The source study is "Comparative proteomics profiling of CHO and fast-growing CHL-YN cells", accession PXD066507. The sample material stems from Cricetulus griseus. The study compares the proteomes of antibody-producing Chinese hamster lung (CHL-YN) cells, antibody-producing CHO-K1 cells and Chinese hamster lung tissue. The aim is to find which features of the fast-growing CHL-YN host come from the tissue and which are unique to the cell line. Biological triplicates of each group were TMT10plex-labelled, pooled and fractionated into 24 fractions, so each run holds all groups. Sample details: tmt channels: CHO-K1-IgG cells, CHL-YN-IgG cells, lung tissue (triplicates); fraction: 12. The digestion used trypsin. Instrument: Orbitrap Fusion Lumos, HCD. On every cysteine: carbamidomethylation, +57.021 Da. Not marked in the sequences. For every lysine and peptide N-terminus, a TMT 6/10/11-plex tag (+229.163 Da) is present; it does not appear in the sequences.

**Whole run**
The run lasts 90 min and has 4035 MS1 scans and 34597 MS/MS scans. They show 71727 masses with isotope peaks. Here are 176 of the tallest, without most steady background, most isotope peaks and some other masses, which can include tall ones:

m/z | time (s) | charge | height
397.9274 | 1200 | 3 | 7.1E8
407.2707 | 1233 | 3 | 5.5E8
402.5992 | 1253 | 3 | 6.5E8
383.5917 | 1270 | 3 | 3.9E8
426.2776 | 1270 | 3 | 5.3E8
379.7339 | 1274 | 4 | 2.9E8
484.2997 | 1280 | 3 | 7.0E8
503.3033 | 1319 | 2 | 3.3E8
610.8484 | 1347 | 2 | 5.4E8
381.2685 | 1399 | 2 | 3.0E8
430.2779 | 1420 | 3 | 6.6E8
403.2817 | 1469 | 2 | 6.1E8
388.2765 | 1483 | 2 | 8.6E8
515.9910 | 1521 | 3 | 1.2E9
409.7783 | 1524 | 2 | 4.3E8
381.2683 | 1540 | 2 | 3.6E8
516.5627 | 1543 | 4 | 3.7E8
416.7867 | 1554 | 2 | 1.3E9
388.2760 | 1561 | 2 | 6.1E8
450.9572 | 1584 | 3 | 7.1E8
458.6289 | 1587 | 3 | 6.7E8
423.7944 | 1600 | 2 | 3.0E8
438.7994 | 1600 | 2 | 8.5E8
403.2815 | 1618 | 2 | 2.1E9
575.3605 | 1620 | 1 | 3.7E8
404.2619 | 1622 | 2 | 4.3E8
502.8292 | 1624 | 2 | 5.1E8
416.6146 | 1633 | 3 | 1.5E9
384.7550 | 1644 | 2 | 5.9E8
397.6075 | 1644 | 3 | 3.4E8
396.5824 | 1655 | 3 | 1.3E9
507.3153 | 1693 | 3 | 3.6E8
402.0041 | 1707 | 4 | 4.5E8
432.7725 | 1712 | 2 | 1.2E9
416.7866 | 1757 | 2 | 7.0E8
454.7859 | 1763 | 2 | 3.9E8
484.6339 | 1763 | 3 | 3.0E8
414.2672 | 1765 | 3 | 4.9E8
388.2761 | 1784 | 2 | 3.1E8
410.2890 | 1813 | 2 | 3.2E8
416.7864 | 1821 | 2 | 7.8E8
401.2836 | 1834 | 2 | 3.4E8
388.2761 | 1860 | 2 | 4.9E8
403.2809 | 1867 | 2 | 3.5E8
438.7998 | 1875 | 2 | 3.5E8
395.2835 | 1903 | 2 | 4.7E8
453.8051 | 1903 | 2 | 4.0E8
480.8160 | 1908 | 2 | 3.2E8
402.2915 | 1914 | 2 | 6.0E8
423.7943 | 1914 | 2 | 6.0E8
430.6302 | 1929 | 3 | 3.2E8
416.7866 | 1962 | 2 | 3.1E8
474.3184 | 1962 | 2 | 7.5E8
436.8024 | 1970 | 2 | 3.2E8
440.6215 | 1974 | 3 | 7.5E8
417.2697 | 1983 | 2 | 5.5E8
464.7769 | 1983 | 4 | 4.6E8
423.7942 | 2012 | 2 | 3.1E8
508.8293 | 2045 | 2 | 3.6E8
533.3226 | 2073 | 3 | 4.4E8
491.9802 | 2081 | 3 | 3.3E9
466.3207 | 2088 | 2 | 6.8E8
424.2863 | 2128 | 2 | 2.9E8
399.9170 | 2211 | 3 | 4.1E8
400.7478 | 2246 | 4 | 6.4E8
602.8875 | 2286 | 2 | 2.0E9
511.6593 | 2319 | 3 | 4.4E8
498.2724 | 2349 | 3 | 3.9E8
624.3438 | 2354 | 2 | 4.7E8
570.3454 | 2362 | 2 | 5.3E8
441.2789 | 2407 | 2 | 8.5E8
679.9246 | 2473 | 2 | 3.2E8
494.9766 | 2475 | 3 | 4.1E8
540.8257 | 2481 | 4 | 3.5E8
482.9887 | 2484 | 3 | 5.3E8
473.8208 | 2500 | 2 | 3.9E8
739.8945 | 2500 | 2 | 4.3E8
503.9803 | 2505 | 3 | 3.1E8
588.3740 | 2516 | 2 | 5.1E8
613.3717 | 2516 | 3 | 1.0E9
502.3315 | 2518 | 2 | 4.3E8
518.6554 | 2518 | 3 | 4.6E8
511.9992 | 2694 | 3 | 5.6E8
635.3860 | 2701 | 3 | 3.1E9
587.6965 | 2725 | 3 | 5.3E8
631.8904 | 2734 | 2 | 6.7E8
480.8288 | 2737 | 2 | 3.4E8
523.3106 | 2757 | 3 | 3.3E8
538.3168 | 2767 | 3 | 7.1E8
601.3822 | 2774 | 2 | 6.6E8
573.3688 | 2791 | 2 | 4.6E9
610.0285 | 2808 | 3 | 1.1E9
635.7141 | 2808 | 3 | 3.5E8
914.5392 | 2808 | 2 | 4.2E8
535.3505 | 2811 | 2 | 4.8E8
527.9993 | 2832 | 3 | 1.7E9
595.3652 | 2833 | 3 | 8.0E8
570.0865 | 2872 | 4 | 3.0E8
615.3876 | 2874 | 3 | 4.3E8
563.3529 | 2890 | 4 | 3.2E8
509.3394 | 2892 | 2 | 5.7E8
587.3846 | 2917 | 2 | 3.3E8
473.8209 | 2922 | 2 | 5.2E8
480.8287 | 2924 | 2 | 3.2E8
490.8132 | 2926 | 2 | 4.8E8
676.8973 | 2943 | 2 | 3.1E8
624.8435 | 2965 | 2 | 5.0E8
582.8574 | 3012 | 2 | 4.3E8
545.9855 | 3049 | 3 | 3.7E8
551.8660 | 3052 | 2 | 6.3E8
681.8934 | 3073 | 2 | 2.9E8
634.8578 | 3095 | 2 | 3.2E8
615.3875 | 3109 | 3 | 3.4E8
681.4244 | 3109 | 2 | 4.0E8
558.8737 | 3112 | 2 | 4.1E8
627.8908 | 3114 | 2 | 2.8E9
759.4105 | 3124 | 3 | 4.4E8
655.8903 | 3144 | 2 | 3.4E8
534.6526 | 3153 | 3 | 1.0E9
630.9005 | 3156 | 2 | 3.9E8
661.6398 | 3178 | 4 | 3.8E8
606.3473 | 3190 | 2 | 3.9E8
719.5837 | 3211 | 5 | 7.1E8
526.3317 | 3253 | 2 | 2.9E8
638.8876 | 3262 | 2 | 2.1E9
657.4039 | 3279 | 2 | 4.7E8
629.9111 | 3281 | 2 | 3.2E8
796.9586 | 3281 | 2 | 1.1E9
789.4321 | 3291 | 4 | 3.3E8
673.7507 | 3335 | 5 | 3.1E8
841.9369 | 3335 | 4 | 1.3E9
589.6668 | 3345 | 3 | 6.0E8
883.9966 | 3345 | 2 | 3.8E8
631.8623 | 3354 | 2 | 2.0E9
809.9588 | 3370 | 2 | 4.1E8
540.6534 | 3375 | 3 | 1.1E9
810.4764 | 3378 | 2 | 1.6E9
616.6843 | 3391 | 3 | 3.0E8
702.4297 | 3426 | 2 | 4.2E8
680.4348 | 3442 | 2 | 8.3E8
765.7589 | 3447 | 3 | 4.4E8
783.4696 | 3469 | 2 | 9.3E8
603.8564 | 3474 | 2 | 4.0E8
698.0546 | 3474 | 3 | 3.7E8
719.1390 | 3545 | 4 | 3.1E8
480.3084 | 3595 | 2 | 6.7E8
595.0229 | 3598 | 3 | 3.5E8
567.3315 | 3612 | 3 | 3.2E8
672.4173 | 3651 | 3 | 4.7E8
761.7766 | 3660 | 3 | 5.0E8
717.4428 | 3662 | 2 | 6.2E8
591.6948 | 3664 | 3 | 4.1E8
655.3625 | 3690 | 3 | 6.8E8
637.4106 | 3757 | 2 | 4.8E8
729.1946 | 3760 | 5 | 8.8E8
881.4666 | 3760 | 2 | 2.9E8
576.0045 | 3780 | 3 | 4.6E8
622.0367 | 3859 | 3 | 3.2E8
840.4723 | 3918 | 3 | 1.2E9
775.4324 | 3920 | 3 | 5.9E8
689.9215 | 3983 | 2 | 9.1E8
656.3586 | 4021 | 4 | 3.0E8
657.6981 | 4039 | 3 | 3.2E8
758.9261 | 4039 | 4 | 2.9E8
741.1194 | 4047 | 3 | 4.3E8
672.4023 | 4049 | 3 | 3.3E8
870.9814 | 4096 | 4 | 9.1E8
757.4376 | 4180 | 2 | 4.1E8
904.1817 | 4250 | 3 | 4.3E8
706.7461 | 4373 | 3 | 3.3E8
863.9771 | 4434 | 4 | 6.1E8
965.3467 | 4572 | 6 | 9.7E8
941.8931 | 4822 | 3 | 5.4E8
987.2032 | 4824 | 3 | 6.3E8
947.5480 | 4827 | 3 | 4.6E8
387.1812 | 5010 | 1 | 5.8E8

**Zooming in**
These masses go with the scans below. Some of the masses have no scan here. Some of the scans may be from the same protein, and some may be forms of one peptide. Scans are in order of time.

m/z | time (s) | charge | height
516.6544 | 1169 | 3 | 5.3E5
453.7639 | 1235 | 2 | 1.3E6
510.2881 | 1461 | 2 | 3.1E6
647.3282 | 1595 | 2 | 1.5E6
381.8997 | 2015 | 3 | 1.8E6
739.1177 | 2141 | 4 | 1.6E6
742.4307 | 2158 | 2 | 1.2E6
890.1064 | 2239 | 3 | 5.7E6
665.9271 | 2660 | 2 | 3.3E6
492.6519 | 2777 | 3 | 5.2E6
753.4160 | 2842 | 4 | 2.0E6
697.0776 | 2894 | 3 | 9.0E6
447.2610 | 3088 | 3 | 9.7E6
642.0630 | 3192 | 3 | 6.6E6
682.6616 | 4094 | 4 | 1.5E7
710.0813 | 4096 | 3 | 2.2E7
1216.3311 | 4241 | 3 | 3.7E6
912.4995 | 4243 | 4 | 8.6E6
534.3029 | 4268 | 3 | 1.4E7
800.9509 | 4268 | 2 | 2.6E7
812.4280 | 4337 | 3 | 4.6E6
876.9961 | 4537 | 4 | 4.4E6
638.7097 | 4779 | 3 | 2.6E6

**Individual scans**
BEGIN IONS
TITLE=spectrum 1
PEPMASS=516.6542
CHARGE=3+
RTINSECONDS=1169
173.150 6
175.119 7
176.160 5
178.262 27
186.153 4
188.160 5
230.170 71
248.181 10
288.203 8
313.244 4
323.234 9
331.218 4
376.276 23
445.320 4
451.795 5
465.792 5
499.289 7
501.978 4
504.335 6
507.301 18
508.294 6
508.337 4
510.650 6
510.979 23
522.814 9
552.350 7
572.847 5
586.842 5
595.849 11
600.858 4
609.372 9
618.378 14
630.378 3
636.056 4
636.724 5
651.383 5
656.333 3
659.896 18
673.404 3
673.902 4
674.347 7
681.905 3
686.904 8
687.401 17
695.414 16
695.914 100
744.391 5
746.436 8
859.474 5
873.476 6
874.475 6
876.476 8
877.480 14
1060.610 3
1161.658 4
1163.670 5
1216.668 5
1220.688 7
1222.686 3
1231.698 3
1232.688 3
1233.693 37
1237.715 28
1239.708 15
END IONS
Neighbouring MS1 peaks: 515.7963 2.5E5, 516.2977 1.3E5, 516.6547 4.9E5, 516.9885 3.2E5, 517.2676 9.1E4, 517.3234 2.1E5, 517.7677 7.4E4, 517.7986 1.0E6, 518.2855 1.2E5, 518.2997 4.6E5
Fragment ions: 376.276 (y1 +K); 504.335 (y2 +Q); 618.378 (y3 +N); 746.436 (y4 +Q); 552.350 (y5²⁺ +K); 609.372 (y6²⁺ +N); 331.218 (b1 +T); 465.792 (b4²⁺ +NKQ); 522.814 (b5²⁺ +N); 586.842 (b6²⁺ +Q); 600.858 (y6-NH3²⁺); 510.650 (parent-H2O³⁺); 510.979 (parent-NH3³⁺); 230.170 (tag ion)
Sequence: TNKQNQK
Est. probability: 0.99

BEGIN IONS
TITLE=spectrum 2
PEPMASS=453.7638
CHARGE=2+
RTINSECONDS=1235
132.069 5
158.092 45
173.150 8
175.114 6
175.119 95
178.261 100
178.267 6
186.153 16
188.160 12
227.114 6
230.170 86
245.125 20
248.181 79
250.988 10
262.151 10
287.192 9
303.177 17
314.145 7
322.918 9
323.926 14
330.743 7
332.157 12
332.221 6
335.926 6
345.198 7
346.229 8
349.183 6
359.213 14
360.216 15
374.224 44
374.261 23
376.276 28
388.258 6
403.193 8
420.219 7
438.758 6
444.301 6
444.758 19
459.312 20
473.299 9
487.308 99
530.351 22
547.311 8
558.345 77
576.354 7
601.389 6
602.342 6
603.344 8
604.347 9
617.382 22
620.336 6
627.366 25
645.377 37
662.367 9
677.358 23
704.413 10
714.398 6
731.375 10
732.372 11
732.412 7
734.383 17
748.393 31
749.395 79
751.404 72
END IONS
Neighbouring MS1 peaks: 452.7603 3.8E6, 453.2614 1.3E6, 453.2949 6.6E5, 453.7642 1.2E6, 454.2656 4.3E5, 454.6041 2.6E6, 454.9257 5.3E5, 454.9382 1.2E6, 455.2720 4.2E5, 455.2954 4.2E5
Fragment ions: 175.119 (y1 +R); 262.151 (y2 +S); 349.183 (y3 +S); 420.219 (y4 +A); 620.336 (y6 +SL); 287.192 (b1 +G); 374.224 (b2 +S); 487.308 (b3 +L); 558.345 (b4 +A); 645.377 (b5 +S); 732.412 (b6 +S); 158.092 (y1-NH3); 245.125 (y2-NH3); 332.157 (y3-NH3); 403.193 (y4-NH3); 627.366 (b5-H2O); 714.398 (b6-H2O); 346.229 (a2); 459.312 (a3); 530.351 (a4); 617.382 (a5); 704.413 (a6); 444.758 (parent-H2O²⁺); 230.170 (tag ion)
Sequence: GSLASSR
Est. probability: 0.90
Alternatives: GSIASSR (0.05)
These differ only by I and L, which have the same mass.

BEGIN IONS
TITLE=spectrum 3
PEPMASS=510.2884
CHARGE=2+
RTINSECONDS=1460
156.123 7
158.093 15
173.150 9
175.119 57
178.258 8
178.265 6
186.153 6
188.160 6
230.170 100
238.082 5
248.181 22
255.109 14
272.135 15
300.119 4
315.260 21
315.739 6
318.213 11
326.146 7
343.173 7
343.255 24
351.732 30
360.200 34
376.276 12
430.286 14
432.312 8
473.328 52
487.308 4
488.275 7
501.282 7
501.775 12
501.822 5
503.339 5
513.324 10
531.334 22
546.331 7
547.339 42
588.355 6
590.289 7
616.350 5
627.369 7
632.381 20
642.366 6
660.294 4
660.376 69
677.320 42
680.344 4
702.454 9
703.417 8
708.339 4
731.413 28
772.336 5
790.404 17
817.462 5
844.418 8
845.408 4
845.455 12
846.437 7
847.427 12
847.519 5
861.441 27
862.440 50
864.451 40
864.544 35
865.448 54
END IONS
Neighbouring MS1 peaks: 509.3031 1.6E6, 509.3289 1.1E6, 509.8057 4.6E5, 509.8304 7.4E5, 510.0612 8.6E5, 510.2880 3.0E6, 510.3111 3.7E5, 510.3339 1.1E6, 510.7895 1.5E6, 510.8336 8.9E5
Fragment ions: 175.119 (y1 +R); 360.200 (y3 +AN); 590.289 (y5 +TE); 677.320 (y6 +S); 343.255 (b1 +I); 430.286 (b2 +S); 531.334 (b3 +T); 660.376 (b4 +E); 731.413 (b5 +A); 845.455 (b6 +N); 158.093 (y1-NH3); 272.135 (y2-NH3); 343.173 (y3-NH3); 660.294 (y6-NH3); 513.324 (b3-H2O); 642.366 (b4-H2O); 315.260 (a1); 503.339 (a3); 632.381 (a4); 703.417 (a5); 817.462 (a6); 501.282 (parent-H2O²⁺); 501.775 (parent-NH3²⁺); 230.170 (tag ion)
Sequence: ISTEANR
Est. probability: 0.99

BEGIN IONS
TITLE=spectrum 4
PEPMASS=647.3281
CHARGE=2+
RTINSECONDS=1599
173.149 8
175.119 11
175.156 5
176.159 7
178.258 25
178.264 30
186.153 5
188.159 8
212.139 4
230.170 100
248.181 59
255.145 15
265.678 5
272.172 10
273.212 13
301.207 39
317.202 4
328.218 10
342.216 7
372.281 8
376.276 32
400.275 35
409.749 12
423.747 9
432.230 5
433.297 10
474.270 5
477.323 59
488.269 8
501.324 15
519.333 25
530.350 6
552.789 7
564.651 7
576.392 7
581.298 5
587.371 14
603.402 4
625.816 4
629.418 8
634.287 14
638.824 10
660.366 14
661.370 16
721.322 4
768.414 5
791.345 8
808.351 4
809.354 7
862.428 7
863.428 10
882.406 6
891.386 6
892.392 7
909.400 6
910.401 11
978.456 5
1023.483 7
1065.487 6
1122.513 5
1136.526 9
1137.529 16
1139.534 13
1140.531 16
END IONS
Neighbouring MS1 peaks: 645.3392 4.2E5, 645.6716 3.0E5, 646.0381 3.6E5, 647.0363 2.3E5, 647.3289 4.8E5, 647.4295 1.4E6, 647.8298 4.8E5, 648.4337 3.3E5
Fragment ions: 175.119 (y1 +R); 272.172 (y2 +P); 660.366 (y6); 862.428 (y8 +SD); 317.202 (b1 +S); 432.230 (b2 +D); 634.287 (b4 +SD); 721.322 (b5 +S); 808.351 (b6 +S); 909.400 (b7 +T); 255.145 (y2-NH3); 891.386 (b7-H2O); 230.170 (tag ion)
Sequence: SDSDSSTLPR
Est. probability: 0.90

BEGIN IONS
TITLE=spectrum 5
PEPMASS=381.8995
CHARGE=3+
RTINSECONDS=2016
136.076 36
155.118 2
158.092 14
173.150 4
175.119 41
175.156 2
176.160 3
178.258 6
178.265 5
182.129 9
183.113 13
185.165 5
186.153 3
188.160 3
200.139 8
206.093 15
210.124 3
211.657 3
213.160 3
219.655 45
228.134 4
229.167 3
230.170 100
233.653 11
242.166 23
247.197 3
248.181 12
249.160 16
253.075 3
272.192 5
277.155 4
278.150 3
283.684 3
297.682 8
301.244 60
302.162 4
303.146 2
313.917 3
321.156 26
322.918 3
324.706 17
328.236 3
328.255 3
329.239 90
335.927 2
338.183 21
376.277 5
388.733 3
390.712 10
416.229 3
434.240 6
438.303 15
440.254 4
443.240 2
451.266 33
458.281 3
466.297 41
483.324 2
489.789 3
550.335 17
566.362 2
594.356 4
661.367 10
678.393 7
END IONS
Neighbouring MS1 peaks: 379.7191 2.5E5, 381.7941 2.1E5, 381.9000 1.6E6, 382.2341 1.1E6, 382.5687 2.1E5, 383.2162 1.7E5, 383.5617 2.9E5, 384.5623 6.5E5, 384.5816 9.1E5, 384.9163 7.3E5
Fragment ions: 175.119 (y1 +R); 338.183 (y2 +Y); 451.266 (y3 +L); 550.335 (y4 +V); 678.393 (y5 +Q); 329.239 (b1 +V); 466.297 (b2 +H); 233.653 (b2²⁺); 594.356 (b3 +Q); 297.682 (b3²⁺); 158.092 (y1-NH3); 321.156 (y2-NH3); 434.240 (y3-NH3); 661.367 (y5-NH3); 301.244 (a1); 438.303 (a2); 566.362 (a3); 185.165 (internal VL-CO); 200.139 (internal QV-CO); 213.160 (internal VL); 228.134 (internal QV); 249.160 (internal LY-CO); 277.155 (internal LY); 136.076 (imm. Y); 230.170 (tag ion)
Sequence: VHQVLYR
Est. probability: 0.99

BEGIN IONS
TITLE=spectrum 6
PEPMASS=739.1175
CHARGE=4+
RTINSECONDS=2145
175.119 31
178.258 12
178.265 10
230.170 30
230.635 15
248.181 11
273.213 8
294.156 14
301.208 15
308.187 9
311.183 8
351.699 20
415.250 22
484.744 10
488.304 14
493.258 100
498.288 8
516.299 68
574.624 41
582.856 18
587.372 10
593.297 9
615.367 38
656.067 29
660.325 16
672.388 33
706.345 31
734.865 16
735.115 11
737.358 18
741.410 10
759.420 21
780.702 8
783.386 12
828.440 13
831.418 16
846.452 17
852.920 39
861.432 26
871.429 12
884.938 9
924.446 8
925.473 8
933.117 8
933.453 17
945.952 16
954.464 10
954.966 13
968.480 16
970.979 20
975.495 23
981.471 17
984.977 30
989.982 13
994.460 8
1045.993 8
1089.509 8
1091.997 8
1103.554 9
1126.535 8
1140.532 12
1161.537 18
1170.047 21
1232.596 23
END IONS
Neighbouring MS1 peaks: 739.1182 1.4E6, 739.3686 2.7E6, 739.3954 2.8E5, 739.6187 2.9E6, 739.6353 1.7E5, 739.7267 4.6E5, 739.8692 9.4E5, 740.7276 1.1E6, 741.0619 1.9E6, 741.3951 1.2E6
Fragment ions: 175.119 (y1 +R); 230.635 (y3²⁺ +RE); 351.699 (y5²⁺ +LE); 493.258 (y8²⁺ +PGE); 593.297 (y10²⁺ +AE); 706.345 (y12²⁺ +PE); 861.432 (y15²⁺ +PGR); 574.624 (y15³⁺); 954.464 (y17²⁺ +GE); 989.982 (y18²⁺ +A); 660.325 (y18³⁺); 1170.047 (y22²⁺); 301.208 (b1 +A); 415.250 (b2 +N); 516.299 (b3 +T); 615.367 (b4 +V); 672.388 (b5 +G); 759.420 (b6 +S); 846.452 (b7 +S); 975.495 (b8 +E); 1103.554 (b10 +AG); 1232.596 (b11 +E); 884.938 (b16²⁺); 984.977 (b18²⁺ +AE); 1126.535 (b21²⁺ +PGE); 871.429 (y7-NH3); 968.480 (y8-NH3); 484.744 (y8-NH3²⁺); 852.920 (y15-NH3²⁺); 945.952 (y17-NH3²⁺); 981.471 (y18-NH3²⁺); 1045.993 (y19-NH3²⁺); 1089.509 (y20-NH3²⁺); 1161.537 (y22-NH3²⁺); 498.288 (b3-H2O); 741.410 (b6-H2O); 828.440 (b7-H2O); 273.213 (a1); 488.304 (a3); 587.372 (a4); 734.865 (parent-NH3⁴⁺); 311.183 (internal PGR); 230.170 (tag ion); 735.115 (parent-NH3⁴⁺ iso1); 954.966 (y17²⁺ iso1)
Sequence: ANTVGSSEAGEPGRPEAEPGELERER
Est. probability: 0.99

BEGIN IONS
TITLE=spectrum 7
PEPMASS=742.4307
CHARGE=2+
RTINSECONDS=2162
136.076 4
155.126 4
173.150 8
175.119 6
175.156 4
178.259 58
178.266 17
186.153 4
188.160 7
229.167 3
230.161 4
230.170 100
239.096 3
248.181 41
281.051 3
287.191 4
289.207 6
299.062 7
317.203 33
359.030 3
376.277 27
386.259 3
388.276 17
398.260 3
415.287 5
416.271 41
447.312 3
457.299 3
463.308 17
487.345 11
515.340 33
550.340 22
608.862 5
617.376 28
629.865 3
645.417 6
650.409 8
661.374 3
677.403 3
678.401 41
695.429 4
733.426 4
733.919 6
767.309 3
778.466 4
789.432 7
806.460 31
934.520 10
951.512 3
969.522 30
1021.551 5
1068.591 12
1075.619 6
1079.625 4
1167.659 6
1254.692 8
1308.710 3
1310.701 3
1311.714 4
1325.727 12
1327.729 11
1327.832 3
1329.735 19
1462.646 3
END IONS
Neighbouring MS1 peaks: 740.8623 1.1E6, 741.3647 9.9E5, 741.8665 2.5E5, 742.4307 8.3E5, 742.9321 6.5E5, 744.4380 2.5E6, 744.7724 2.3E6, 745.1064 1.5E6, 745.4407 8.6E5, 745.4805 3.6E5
Fragment ions: 376.277 (y1 +K); 463.308 (y2 +S); 550.340 (y3 +S); 969.522 (y6 +YQQ); 1068.591 (y7 +V); 1167.659 (y8 +V); 317.203 (b1 +S); 416.271 (b2 +V); 515.340 (b3 +V); 678.401 (b4 +Y); 806.460 (b5 +Q); 934.520 (b6 +Q); 1021.551 (b7 +S); 661.374 (y4-NH3); 951.512 (y6-H2O); 398.260 (b2-H2O); 789.432 (b5-NH3); 289.207 (a1); 388.276 (a2); 487.345 (a3); 650.409 (a4); 778.466 (a5); 733.426 (parent-H2O²⁺); 733.919 (parent-NH3²⁺); 136.076 (imm. Y); 230.170 (tag ion)
Sequence: SVVYQQSSK
Est. probability: 0.99

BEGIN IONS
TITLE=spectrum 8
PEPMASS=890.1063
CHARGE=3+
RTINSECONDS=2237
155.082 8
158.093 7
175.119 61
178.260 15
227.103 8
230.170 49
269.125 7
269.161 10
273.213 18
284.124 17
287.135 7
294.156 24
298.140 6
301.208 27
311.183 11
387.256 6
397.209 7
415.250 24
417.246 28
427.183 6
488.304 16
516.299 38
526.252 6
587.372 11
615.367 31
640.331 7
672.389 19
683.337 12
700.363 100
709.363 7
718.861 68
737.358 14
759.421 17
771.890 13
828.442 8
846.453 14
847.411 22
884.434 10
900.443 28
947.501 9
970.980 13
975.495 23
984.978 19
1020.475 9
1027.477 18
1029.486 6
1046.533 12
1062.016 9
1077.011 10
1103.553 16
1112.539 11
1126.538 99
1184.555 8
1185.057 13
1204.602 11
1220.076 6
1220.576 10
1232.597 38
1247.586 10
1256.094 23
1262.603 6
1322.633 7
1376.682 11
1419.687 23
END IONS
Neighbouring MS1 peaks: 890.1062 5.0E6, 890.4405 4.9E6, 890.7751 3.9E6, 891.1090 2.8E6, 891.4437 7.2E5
Compared with scan 6, this peptide measures about 285.14 Da lighter. Recurring here: that scan's b5, b6, b7, b8, b10, b11, b18²⁺ and y1. Shifted by that mass, divided by the ion's charge: scan 6's y15²⁺ to 718.861 (y13²⁺ here), y18²⁺ to 847.411 (y16²⁺ here), y22²⁺ to 1027.477 (y20²⁺ here).
Fragment ions: 175.119 (y1 +R); 417.246 (y3 +LE); 700.363 (y6 +PGE); 900.443 (y8 +AE); 1029.486 (y9 +E); 1126.538 (y10 +P); 718.861 (y13²⁺ +PGR); 847.411 (y16²⁺ +AGE); 1027.477 (y20²⁺); 1077.011 (y21²⁺ +V); 1184.555 (y23²⁺ +NT); 301.208 (b1 +A); 415.250 (b2 +N); 516.299 (b3 +T); 615.367 (b4 +V); 672.389 (b5 +G); 759.421 (b6 +S); 846.453 (b7 +S); 975.495 (b8 +E); 1046.533 (b9 +A); 1103.553 (b10 +G); 1232.597 (b11 +E); 771.890 (b14²⁺ +PGR); 984.978 (b18²⁺); 1062.016 (b20²⁺ +PG); 158.093 (y1-NH3); 287.135 (y2-NH3); 683.337 (y6-NH3); 1322.633 (y12-NH3); 1419.687 (y13-NH3); 828.442 (b7-H2O); 273.213 (a1); 387.256 (a2); 488.304 (a3); 587.372 (a4); 947.501 (a8); 1204.602 (a11); 884.434 (parent-NH3³⁺); 155.082 (internal PG); 227.103 (internal EP); 284.124 (internal GEP); 298.140 (internal PEA); 311.183 (internal PGR); 397.209 (internal PGEL); 427.183 (internal PEAE); 526.252 (internal PGELE); 230.170 (tag ion); 1185.057 (y23²⁺ iso1)
Sequence: ANTVGSSEAGEPGRPEAEPGELER
Est. probability: 0.99

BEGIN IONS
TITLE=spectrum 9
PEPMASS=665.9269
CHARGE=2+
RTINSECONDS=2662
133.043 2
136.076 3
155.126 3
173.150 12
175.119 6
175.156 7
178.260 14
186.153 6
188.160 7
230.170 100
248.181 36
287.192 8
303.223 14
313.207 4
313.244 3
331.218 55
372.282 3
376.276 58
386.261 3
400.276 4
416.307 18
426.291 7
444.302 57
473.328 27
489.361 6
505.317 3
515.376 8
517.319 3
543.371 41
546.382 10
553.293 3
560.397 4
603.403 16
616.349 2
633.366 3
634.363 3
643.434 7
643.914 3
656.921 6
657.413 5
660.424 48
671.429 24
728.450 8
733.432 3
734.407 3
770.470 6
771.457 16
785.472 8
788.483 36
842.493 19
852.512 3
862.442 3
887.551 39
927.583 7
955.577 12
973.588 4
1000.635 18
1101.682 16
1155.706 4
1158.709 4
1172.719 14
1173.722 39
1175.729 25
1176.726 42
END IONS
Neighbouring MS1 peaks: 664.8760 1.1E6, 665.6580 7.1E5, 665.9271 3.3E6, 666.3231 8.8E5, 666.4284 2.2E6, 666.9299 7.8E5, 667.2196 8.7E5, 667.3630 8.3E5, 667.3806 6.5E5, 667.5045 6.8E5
Fragment ions: 376.276 (y1 +K); 489.361 (y2 +I); 546.382 (y3 +G); 603.403 (y4 +G); 660.424 (y5 +G); 788.483 (y6 +Q); 887.551 (y7 +V); 1000.635 (y8 +I); 331.218 (b1 +T); 444.302 (b2 +I); 543.371 (b3 +V); 671.429 (b4 +Q); 728.450 (b5 +G); 785.472 (b6 +G); 842.493 (b7 +G); 955.577 (b8 +I); 771.457 (y6-NH3); 426.291 (b2-H2O); 303.223 (a1); 416.307 (a2); 515.376 (a3); 643.434 (a4); 927.583 (a8); 656.921 (parent-H2O²⁺); 657.413 (parent-NH3²⁺); 230.170 (tag ion)
Sequence: TIVQGGGIK
Est. probability: 0.99

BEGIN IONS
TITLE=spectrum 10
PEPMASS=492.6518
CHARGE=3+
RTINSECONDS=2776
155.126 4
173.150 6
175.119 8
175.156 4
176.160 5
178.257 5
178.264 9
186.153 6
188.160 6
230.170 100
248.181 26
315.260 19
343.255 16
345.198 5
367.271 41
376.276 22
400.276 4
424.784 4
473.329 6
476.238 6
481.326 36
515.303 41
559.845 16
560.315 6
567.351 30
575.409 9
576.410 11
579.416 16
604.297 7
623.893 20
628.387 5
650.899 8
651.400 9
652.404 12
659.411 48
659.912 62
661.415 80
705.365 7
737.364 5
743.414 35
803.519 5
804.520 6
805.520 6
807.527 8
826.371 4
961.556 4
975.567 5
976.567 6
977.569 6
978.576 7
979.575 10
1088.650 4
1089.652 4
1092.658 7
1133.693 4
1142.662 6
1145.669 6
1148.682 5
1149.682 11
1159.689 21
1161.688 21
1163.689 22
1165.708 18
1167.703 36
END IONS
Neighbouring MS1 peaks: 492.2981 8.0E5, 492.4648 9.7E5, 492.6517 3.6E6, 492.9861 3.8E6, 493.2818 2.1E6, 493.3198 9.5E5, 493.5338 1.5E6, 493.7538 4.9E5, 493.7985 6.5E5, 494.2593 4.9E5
Fragment ions: 376.276 (y1 +K); 367.271 (y2²⁺ +K); 424.784 (y3²⁺ +D); 481.326 (y4²⁺ +L); 1133.693 (y6 +GD); 567.351 (y6²⁺); 343.255 (b1 +I); 400.276 (b2 +G); 515.303 (b3 +D); 628.387 (b4 +L); 743.414 (b5 +D); 315.260 (a1); 230.170 (tag ion)
Sequence: IGDLDKK
Est. probability: 0.90
Alternatives: LGDIDKK (0.05)
These differ only by I and L, which have the same mass.

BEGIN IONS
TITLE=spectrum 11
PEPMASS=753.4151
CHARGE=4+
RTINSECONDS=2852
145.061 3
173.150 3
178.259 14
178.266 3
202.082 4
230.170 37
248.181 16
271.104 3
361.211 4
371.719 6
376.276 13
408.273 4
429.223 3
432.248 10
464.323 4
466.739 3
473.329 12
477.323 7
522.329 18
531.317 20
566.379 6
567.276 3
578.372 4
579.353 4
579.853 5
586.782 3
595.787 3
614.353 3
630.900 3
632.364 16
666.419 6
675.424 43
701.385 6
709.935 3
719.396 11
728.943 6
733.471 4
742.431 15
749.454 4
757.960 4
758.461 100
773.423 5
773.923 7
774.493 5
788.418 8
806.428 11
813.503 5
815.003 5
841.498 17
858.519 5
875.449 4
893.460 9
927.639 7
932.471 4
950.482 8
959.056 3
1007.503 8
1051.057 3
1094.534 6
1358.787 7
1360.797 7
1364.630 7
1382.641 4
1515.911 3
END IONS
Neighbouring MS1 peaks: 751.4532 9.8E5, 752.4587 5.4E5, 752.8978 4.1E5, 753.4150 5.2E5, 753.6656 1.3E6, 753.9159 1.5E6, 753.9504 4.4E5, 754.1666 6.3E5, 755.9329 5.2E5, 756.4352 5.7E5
Fragment ions: 376.276 (y1 +K); 477.323 (y2 +T); 578.372 (y3 +T); 675.424 (y4 +P); 774.493 (y5 +V); 566.379 (y6²⁺ +K); 630.900 (y7²⁺ +E); 666.419 (y8²⁺ +A); 709.935 (y9²⁺ +S); 1515.911 (y10 +P); 758.461 (y10²⁺); 815.003 (y11²⁺ +I); 858.519 (y12²⁺ +S); 959.056 (y15²⁺ +GGS); 361.211 (b1 +M); 432.248 (b2 +A); 531.317 (b3 +V); 632.364 (b4 +T); 719.396 (b5 +S); 806.428 (b6 +S); 893.460 (b7 +S); 950.482 (b8 +G); 1007.503 (b9 +G); 1094.534 (b10 +S); 1382.641 (b14); 749.454 (y10-H2O²⁺); 614.353 (b4-H2O); 701.385 (b5-H2O); 788.418 (b6-H2O); 875.449 (b7-H2O); 932.471 (b8-H2O); 1364.630 (b14-H2O); 145.061 (internal SG); 202.082 (internal SGG); 742.431 (internal PSAEK); 841.498 (internal PSAEKV); 230.170 (tag ion)
Sequence: MAVTSSSGGSGGSSIPSAEKVPTTK
Est. probability: 0.99

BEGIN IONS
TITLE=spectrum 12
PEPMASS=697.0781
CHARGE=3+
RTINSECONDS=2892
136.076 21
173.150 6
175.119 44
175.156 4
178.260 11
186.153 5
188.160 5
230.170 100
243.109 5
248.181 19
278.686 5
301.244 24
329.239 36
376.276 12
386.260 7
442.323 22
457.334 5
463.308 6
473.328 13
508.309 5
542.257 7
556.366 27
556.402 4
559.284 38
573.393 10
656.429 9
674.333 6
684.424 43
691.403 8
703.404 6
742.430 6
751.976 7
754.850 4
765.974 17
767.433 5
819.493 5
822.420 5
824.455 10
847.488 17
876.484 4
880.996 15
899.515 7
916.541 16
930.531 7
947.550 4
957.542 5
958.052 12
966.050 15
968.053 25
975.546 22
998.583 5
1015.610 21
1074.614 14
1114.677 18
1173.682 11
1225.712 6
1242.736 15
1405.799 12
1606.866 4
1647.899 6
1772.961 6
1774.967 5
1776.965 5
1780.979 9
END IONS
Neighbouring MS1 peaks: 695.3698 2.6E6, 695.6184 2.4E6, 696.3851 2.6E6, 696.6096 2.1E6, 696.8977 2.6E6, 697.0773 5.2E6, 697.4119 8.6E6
Fragment ions: 175.119 (y1 +R); 559.284 (y5); 916.541 (y6 +K); 1015.610 (y7 +V); 508.309 (y7²⁺); 1114.677 (y8 +V); 1242.736 (y9 +Q); 1405.799 (y10 +Y); 703.404 (y10²⁺); 767.433 (y11²⁺ +Q); 1647.899 (y12 +N); 824.455 (y12²⁺); 880.996 (y13²⁺ +I); 329.239 (b1 +V); 442.323 (b2 +I); 556.366 (b3 +N); 684.424 (b4 +Q); 847.488 (b5 +Y); 975.546 (b6 +Q); 1074.614 (b7 +V); 1173.682 (b8 +V); 765.974 (b9²⁺ +K); 958.052 (b13²⁺); 542.257 (y5-NH3); 899.515 (y6-NH3); 998.583 (y7-NH3); 1225.712 (y9-NH3); 957.542 (b6-H2O); 301.244 (a1); 656.429 (a4); 819.493 (a5); 947.550 (a6); 691.403 (parent-NH3³⁺); 243.109 (internal NQ); 457.334 (internal VK); 556.402 (internal VVK); 136.076 (imm. Y); 230.170 (tag ion)
Sequence: VINQYQVVKPTADR
Est. probability: 0.99

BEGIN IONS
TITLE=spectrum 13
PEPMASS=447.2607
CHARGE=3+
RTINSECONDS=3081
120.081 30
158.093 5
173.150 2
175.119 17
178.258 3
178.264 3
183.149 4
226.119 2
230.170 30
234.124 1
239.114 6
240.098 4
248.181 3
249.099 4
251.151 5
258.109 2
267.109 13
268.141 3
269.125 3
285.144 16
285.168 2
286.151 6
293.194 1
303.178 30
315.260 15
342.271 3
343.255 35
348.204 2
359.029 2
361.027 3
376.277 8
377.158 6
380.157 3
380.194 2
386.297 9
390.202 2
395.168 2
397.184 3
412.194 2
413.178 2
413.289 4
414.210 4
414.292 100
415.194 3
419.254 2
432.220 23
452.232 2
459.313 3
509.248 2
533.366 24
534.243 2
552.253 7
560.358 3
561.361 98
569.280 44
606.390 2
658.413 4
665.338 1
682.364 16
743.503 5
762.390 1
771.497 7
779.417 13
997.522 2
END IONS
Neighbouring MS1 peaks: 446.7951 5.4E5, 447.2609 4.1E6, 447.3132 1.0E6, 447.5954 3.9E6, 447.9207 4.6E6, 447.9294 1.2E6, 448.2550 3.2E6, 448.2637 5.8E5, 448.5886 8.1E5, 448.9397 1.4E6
Fragment ions: 175.119 (y1 +R); 303.178 (y2 +Q); 432.220 (y3 +E); 569.280 (y4 +H); 285.144 (y4²⁺); 682.364 (y5 +L); 779.417 (y6 +P); 997.522 (y8 +AF); 343.255 (b1 +I); 414.292 (b2 +A); 561.361 (b3 +F); 658.413 (b4 +P); 771.497 (b5 +L); 158.093 (y1-NH3); 285.168 (y2-H2O); 286.151 (y2-NH3); 414.210 (y3-H2O); 415.194 (y3-NH3); 552.253 (y4-NH3); 665.338 (y5-NH3); 762.390 (y6-NH3); 315.260 (a1); 386.297 (a2); 533.366 (a3); 743.503 (a5); 239.114 (internal HE-CO); 240.098 (internal EQ-H2O); 249.099 (internal HE-H2O); 251.151 (internal LH); 258.109 (internal EQ); 267.109 (internal HE); 348.204 (internal PLH); 377.158 (internal HEQ-H2O); 380.194 (internal LHE); 395.168 (internal HEQ); 120.081 (imm. F); 230.170 (tag ion)
Sequence: IAFPLHEQR
Est. probability: 0.99

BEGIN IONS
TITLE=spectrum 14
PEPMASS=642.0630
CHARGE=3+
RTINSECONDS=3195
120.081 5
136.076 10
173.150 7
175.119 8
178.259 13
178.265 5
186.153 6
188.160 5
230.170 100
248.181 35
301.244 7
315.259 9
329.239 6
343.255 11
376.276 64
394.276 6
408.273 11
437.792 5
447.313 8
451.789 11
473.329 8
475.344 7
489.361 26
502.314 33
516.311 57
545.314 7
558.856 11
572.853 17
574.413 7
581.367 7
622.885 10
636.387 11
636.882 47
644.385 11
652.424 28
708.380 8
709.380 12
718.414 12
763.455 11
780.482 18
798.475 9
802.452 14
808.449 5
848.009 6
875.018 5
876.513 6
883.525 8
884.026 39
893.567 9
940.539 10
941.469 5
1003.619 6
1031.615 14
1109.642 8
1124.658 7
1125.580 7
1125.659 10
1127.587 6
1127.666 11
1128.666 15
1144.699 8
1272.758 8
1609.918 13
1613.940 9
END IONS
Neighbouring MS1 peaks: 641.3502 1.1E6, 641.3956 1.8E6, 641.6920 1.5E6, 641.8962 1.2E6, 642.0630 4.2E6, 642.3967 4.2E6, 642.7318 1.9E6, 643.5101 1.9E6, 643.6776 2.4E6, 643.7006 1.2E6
Fragment ions: 376.276 (y1 +K); 489.361 (y2 +L); 652.424 (y3 +Y); 780.482 (y4 +Q); 893.567 (y5 +I); 1109.642 (y7 +SE); 798.475 (y9²⁺ +KE); 329.239 (b1 +V); 408.273 (b3²⁺ +KE); 451.789 (b4²⁺ +S); 1031.615 (b5 +E); 516.311 (b5²⁺); 1144.699 (b6 +I); 572.853 (b6²⁺); 1272.758 (b7 +Q); 636.882 (b7²⁺); 718.414 (b8²⁺ +Y); 763.455 (y4-NH3); 1127.666 (b6-NH3); 301.244 (a1); 1003.619 (a5); 636.387 (parent-NH3³⁺); 136.076 (imm. Y); 230.170 (tag ion); 1128.666 (b6-NH3 iso1)
Sequence: VKESEIQYLK
Est. probability: 0.99

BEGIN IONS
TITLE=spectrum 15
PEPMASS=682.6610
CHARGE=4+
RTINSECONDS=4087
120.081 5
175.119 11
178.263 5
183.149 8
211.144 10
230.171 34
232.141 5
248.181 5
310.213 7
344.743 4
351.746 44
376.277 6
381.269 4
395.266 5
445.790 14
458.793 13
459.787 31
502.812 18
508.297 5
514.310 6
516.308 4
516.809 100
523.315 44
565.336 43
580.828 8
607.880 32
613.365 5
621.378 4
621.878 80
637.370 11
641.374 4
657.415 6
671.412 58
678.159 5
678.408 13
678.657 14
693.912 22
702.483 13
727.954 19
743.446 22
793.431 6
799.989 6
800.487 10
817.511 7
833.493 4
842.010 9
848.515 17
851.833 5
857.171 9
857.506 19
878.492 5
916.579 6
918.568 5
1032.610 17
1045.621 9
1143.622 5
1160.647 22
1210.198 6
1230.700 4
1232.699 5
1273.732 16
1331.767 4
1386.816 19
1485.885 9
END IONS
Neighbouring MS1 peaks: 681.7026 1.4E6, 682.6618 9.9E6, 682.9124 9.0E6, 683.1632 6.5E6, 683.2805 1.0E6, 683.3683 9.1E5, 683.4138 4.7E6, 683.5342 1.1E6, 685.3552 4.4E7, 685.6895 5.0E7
Fragment ions: 175.119 (y1 +R); 232.141 (y2 +G); 702.483 (y4 +KI); 351.746 (y4²⁺); 817.511 (y5 +D); 916.579 (y6 +V); 458.793 (y6²⁺); 1045.621 (y7 +E); 523.315 (y7²⁺); 1160.647 (y8 +D); 580.828 (y8²⁺); 1273.732 (y9 +I); 637.370 (y9²⁺); 1386.816 (y10 +L); 693.912 (y10²⁺); 1485.885 (y11 +V); 743.446 (y11²⁺); 799.989 (y12²⁺ +L); 848.515 (y13²⁺ +P); 344.743 (b2²⁺ +TK); 395.266 (b3²⁺ +T); 918.568 (b4 +E); 459.787 (b4²⁺); 1032.610 (b5 +N); 516.809 (b5²⁺); 565.336 (b6²⁺ +P); 621.878 (b7²⁺ +L); 671.412 (b8²⁺ +V); 727.954 (b9²⁺ +L); 842.010 (b11²⁺ +ID); 800.487 (y5-NH3); 514.310 (y7-H2O²⁺); 1143.622 (y8-NH3); 508.297 (b5-NH3²⁺); 613.365 (b7-NH3²⁺); 833.493 (b11-NH3²⁺); 678.159 (parent-H2O⁴⁺); 678.408 (parent-NH3⁴⁺); 183.149 (internal PL-CO); 211.144 (internal PL); 310.213 (internal PLV); 230.171 (tag ion); 678.657 (parent-NH3⁴⁺ iso1)
Sequence: TKTENPLVLIDEVDKIGR
Est. probability: 0.99

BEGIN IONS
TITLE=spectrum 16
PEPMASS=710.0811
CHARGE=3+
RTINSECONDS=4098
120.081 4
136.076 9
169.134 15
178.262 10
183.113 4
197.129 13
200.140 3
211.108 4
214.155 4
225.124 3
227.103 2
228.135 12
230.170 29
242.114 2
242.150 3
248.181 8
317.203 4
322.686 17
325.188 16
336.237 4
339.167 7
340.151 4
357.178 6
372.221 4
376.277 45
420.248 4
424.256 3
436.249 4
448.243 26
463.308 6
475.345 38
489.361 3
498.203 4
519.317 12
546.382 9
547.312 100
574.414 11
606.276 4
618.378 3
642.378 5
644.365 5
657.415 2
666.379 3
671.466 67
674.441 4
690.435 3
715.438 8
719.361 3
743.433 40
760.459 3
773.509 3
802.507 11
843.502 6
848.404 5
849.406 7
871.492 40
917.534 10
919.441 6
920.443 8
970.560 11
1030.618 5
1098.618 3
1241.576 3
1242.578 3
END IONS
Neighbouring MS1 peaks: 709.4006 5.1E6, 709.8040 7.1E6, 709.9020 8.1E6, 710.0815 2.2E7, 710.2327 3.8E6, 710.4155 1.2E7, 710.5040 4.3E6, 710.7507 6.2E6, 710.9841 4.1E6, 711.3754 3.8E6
Fragment ions: 376.277 (y1 +K); 475.345 (y2 +V); 574.414 (y3 +V); 671.466 (y4 +P); 336.237 (y4²⁺); 802.507 (y5 +M); 917.534 (y6 +D); 1030.618 (y7 +L); 317.203 (b1 +S); 448.243 (b2 +M); 547.312 (b3 +V); 644.365 (b4 +P); 743.433 (b5 +V); 871.492 (b6 +Q); 970.560 (b7 +V); 1098.618 (b8 +Q); 420.248 (a2); 519.317 (a3); 715.438 (a5); 843.502 (a6); 169.134 (internal VP-CO); 197.129 (internal VP); 200.140 (internal VQ-CO); 214.155 (internal QL-CO); 228.135 (internal VQ); 242.150 (internal QL); 325.188 (internal PVQ); 357.178 (internal QLD); 424.256 (internal VPVQ); 230.170 (tag ion)
Sequence: SMVPVQVQLDMPVVK
Est. probability: 0.99

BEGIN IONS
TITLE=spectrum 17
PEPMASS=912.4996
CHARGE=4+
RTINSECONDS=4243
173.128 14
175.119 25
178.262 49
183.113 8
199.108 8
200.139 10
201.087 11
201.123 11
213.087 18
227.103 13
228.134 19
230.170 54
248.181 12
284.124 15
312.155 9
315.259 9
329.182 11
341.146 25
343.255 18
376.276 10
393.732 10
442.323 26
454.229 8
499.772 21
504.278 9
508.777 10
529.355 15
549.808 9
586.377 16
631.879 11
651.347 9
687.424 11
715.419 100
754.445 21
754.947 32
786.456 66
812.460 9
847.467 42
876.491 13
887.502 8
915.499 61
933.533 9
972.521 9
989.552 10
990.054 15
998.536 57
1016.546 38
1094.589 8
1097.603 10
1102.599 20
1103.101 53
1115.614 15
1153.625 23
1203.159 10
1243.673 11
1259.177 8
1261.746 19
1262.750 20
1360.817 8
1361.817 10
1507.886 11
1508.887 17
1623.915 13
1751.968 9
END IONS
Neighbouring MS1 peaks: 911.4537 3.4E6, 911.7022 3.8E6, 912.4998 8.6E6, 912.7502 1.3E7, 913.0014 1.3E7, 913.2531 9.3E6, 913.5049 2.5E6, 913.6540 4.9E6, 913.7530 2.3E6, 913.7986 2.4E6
Fragment ions: 175.119 (y1 +R); 504.278 (y4 +TVE); 651.347 (y5 +F); 847.467 (y7 +PV); 1261.746 (y9 +GK); 1360.817 (y10 +V); 1507.886 (y11 +F); 754.445 (y11²⁺); 989.552 (y15²⁺); 1102.599 (y17²⁺ +PE); 343.255 (b1 +I); 442.323 (b2 +V); 529.355 (b3 +S); 586.377 (b4 +G); 715.419 (b5 +E); 786.456 (b6 +A); 915.499 (b7 +E); 1016.546 (b8 +T); 1115.614 (b9 +V); 1243.673 (b10 +Q); 998.536 (b8-H2O); 1097.603 (b9-H2O); 315.259 (a1); 687.424 (a5); 887.502 (a7); 173.128 (internal TV-CO); 183.113 (internal TV-H2O); 199.108 (internal TP); 200.139 (internal VQ-CO); 201.087 (internal EA); 201.123 (internal TV); 227.103 (internal PE); 228.134 (internal VQ); 329.182 (internal TVQ); 341.146 (internal PEN); 454.229 (internal PENL); 230.170 (tag ion); 754.947 (y11²⁺ iso1); 990.054 (y15²⁺ iso1); 1262.750 (y9 iso1); 1361.817 (y10 iso1); 1508.887 (y11 iso1)
Sequence: IVSGEAETVQVTPENLQDFVGKPVFTVER
Est. probability: 0.99

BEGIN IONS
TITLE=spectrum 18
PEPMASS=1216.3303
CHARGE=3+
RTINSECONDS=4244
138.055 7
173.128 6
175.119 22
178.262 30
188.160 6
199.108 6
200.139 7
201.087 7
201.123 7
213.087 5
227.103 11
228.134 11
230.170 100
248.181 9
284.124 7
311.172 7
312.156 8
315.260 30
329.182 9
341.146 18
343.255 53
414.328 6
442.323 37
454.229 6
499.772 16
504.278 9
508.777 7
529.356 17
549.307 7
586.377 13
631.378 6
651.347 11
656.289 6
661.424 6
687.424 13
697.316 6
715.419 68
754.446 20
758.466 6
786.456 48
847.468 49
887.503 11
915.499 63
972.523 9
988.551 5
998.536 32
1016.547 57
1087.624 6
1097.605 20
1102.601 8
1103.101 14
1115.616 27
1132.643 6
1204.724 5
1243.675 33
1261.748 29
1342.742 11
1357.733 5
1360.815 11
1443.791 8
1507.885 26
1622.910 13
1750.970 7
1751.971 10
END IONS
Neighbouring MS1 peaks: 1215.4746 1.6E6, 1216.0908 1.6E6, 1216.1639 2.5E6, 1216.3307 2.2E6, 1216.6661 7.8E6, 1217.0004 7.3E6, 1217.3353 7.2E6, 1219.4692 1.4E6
Same neutral mass as scan 17, in a different charge state and at about the same time. Recurring here: scan 17's y4, y5, y7, y9, y10, y11, y11²⁺ and y17²⁺.
Fragment ions: 175.119 (y1 +R); 504.278 (y4 +TVE); 651.347 (y5 +F); 847.468 (y7 +PV); 1204.724 (y8 +K); 1261.748 (y9 +G); 631.378 (y9²⁺); 1360.815 (y10 +V); 1507.885 (y11 +F); 754.446 (y11²⁺); 1622.910 (y12 +D); 1750.970 (y13 +Q); 1102.601 (y17²⁺); 343.255 (b1 +I); 442.323 (b2 +V); 529.356 (b3 +S); 586.377 (b4 +G); 715.419 (b5 +E); 786.456 (b6 +A); 915.499 (b7 +E); 1016.547 (b8 +T); 1115.616 (b9 +V); 1243.675 (b10 +Q); 1342.742 (b11 +V); 1443.791 (b12 +T); 1357.733 (y22-H2O²⁺); 998.536 (b8-H2O); 1097.605 (b9-H2O); 315.260 (a1); 414.328 (a2); 687.424 (a5); 758.466 (a6); 887.503 (a7); 988.551 (a8); 1087.624 (a9); 173.128 (internal TV-CO); 199.108 (internal TP); 200.139 (internal VQ-CO); 201.087 (internal EA); 201.123 (internal TV); 227.103 (internal PE); 228.134 (internal VQ); 311.172 (internal TVQ-H2O); 329.182 (internal TVQ); 341.146 (internal PEN); 454.229 (internal PENL); 661.424 (internal FVGK); 697.316 (internal PENLQD); 230.170 (tag ion); 1103.101 (y17²⁺ iso1); 1751.971 (y13 iso1)
Sequence: IVSGEAETVQVTPENLQDFVGKPVFTVER
Est. probability: 0.99

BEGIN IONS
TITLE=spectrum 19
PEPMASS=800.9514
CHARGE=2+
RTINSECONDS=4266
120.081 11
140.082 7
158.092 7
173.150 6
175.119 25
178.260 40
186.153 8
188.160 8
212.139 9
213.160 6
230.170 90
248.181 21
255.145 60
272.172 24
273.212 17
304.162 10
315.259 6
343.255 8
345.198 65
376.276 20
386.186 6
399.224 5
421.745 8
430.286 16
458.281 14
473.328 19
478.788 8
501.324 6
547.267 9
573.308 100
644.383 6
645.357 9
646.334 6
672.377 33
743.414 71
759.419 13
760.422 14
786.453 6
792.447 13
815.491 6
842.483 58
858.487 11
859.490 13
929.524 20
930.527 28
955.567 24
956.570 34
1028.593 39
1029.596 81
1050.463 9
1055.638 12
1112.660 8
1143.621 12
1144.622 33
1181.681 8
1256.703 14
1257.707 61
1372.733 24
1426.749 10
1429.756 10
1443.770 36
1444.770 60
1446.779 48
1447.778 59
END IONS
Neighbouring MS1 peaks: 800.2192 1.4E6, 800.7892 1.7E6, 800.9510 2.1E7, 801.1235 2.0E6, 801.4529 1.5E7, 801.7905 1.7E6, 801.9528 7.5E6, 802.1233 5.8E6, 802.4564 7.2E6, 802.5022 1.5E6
Fragment ions: 175.119 (y1 +R); 272.172 (y2 +P); 547.267 (y5 +GSM); 646.334 (y6 +V); 759.419 (y7 +L); 858.487 (y8 +V); 929.524 (y9 +A); 1028.593 (y10 +V); 1143.621 (y11 +D); 1256.703 (y12 +L); 345.198 (b1 +D); 458.281 (b2 +L); 573.308 (b3 +D); 672.377 (b4 +V); 743.414 (b5 +A); 842.483 (b6 +V); 955.567 (b7 +L); 158.092 (y1-NH3); 255.145 (y2-NH3); 386.186 (y3-NH3); 430.286 (a2); 644.383 (a4); 213.160 (internal VL); 399.224 (internal LDVA); 230.170 (tag ion)
Sequence: DLDVAVLVGSMPR
Est. probability: 0.99

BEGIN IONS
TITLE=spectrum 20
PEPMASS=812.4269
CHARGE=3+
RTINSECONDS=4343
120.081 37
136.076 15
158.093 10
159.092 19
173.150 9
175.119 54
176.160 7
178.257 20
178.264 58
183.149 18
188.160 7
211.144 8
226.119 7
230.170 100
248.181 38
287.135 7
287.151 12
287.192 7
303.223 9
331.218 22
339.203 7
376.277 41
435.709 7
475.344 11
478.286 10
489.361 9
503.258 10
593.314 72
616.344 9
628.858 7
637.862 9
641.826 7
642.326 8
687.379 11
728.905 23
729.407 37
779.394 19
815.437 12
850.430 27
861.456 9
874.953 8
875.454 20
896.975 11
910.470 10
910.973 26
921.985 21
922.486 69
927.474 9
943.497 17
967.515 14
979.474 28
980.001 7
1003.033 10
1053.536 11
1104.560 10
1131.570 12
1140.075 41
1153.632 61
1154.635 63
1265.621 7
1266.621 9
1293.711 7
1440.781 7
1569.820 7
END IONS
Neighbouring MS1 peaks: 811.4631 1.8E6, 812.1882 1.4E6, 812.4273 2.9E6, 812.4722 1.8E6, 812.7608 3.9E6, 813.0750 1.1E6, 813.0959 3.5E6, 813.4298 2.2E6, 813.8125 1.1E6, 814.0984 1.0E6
Fragment ions: 175.119 (y1 +R); 503.258 (y4 +AQE); 616.344 (y5 +L); 687.379 (y6 +A); 815.437 (y7 +Q); 943.497 (y8 +Q); 1153.632 (y10 +PI); 728.905 (y12²⁺ +FR); 921.985 (y15²⁺ +WAE); 331.218 (b1 +T); 478.286 (b2 +F); 593.314 (b3 +D); 779.394 (b4 +W); 850.430 (b5 +A); 979.474 (b6 +E); 641.826 (b8²⁺ +FR); 874.953 (b12²⁺); 910.470 (b13²⁺ +A); 158.093 (y1-NH3); 287.135 (y2-NH3); 1265.621 (b8-NH3); 303.223 (a1); 339.203 (internal PIQ); 120.081 (imm. F); 159.092 (imm. W); 230.170 (tag ion); 642.326 (b8²⁺ iso1); 729.407 (y12²⁺ iso1); 1154.635 (y10 iso1); 1266.621 (b8-NH3 iso1)
Sequence: TFDWAEFRPIQQALAQER
Est. probability: 0.99

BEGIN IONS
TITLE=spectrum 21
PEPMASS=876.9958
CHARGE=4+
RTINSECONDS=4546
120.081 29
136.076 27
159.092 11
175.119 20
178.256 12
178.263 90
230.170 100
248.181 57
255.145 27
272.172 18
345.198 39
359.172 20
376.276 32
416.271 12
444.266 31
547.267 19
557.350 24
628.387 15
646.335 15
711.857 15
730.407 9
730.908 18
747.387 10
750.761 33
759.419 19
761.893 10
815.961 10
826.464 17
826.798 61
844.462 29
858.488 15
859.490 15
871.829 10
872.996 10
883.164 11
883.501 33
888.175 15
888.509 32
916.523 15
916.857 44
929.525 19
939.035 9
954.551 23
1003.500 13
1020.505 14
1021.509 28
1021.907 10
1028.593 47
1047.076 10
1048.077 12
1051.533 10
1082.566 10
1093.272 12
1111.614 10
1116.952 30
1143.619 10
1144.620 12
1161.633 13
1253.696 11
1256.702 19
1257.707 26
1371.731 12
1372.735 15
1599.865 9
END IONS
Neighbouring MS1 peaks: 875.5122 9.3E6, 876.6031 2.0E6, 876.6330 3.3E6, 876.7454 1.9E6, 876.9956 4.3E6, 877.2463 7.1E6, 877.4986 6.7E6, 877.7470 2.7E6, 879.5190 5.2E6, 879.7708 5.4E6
Against scan 19, this peptide measures about 1904.07 Da heavier. Recurring here: scan 19's y5, y6, y7, y8, y9, y10, y11 and y12.
Fragment ions: 175.119 (y1 +R); 272.172 (y2 +P); 547.267 (y5 +GSM); 646.335 (y6 +V); 759.419 (y7 +L); 858.488 (y8 +V); 929.525 (y9 +A); 1028.593 (y10 +V); 1143.619 (y11 +D); 1256.702 (y12 +L); 1371.731 (y13 +D); 345.198 (b1 +D); 444.266 (b2 +V); 557.350 (b3 +I); 628.387 (b4 +A); 844.462 (b6 +TD); 730.407 (b9²⁺ +KEE); 826.464 (b16³⁺); 859.490 (b17³⁺ +V); 883.164 (b18³⁺ +A); 255.145 (y2-NH3); 416.271 (a2); 120.081 (imm. F); 230.170 (tag ion); 883.501 (b18³⁺ iso1); 1144.620 (y11 iso1); 1257.707 (y12 iso1); 1372.735 (y13 iso1)
Sequence: DVIATDKEEVAFKDLDVAVLVGSMPR
Est. probability: 0.99

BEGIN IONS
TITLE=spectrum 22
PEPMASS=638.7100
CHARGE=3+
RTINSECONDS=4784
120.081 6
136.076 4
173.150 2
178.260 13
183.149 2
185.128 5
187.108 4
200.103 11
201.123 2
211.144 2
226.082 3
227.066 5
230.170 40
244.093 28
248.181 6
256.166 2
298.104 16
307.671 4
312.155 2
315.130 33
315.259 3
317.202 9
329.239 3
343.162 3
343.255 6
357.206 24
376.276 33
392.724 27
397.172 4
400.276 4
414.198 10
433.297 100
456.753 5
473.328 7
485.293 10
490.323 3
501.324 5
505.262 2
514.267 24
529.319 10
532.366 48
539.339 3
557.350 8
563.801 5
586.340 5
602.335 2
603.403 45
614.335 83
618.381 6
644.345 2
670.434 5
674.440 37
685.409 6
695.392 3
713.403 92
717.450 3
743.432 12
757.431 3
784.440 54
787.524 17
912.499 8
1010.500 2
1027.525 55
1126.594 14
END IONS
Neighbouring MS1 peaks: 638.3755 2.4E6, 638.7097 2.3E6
Fragment ions: 376.276 (y1 +K); 433.297 (y2 +G); 532.366 (y3 +V); 603.403 (y4 +A); 674.440 (y5 +A); 787.524 (y6 +L); 317.202 (b1 +S); 485.293 (b3 +PA); 614.335 (b4 +E); 713.403 (b5 +V); 784.440 (b6 +A); 912.499 (b7 +Q); 1027.525 (b8 +D); 1126.594 (b9 +V); 695.392 (b5-H2O); 1010.500 (b8-NH3); 586.340 (a4); 685.409 (a5); 185.128 (internal LA); 200.103 (internal AQ); 244.093 (internal QD); 256.166 (internal LAA); 315.130 (internal AQD); 343.162 (internal QDV); 414.198 (internal VAQD); 230.170 (tag ion)
Sequence: SPAEVAQDVLAAVGK at M+1
Est. probability: 0.99

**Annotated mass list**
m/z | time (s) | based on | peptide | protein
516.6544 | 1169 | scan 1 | TNKQNQK | Mprip
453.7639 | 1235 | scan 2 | GSLASSR | Wwc3
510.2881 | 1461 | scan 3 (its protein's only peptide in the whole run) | ISTEANR | Rp2 (rests on one peptide)
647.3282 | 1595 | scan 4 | SDSDSSTLPR | Wwc3
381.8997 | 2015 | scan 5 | VHQVLYR | Sulfurtransferase (G3IHQ7)
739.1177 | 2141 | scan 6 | ANTVGSSEAGEPGRPEAEPGELERER | Mprip
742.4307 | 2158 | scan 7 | SVVYQQSSK | Kelch-like protein 36 (A0A061IES5)
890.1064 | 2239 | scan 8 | ANTVGSSEAGEPGRPEAEPGELER | Mprip
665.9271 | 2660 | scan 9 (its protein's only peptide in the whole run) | TIVQGGGIK | Rap1gds1 (rests on one peptide)
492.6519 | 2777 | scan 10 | IGDLDKK | Segment polarity protein dishevelled-like DVL-2 (G3GYA1)
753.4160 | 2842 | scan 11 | MAVTSSSGGSGGSSIPSAEKVPTTK | Mprip
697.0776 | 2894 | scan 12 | VINQYQVVKPTADR | Kelch-like protein 36 (A0A061IES5)
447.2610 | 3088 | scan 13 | IAFPLHEQR | Lonp1
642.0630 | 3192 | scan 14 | VKESEIQYLK | Mprip
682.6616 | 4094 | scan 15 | TKTENPLVLIDEVDKIGR | Lonp1
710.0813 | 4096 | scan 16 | SMVPVQVQLDMPVVK | Rcc1
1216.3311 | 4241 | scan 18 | IVSGEAETVQVTPENLQDFVGKPVFTVER | Lonp1
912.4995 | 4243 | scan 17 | IVSGEAETVQVTPENLQDFVGKPVFTVER | Lonp1
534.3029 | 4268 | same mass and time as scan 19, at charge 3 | DLDVAVLVGSMPR | Mdh1
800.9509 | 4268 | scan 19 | DLDVAVLVGSMPR | Mdh1
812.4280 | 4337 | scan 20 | TFDWAEFRPIQQALAQER | Mprip
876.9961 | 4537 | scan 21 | DVIATDKEEVAFKDLDVAVLVGSMPR | Mdh1
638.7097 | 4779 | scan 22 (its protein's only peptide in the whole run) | SPAEVAQDVLAAVGK at M+1 | Dhrs7b (rests on one peptide)

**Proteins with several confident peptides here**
- Scans 1, 6, 8, 11, 14 and 20: 6 peptides of Myosin phosphatase Rho-interacting protein (Mprip, A0A9J7GDH0). These scans cover residues 151-157, 175-199, 657-700 and 2290-2299 of its 2420 residues.
- Scans 2 and 4: 2 peptides of Protein WWC3 isoform X3 (Wwc3, A0A8C2MDA7). These scans cover residues 496-502 and 1047-1056 of its 1214 residues.
- Scans 7 and 12: 2 peptides of Kelch-like protein 36 (H671_3g8749, A0A061IES5). These scans cover residues 1275-1283 and 1435-1448 of its 1461 residues.
- Scans 13, 15, 17 and 18: 3 peptides of Lon protease homolog, mitochondrial (Lonp1, A0A9J7G0I4). These scans cover residues 580-597, 727-755 and 945-953 of its 960 residues.
- Scans 19 and 21: 2 peptides of Malate dehydrogenase (Mdh1, G3HDQ2). These scans cover residues 67-92 of its 334 residues.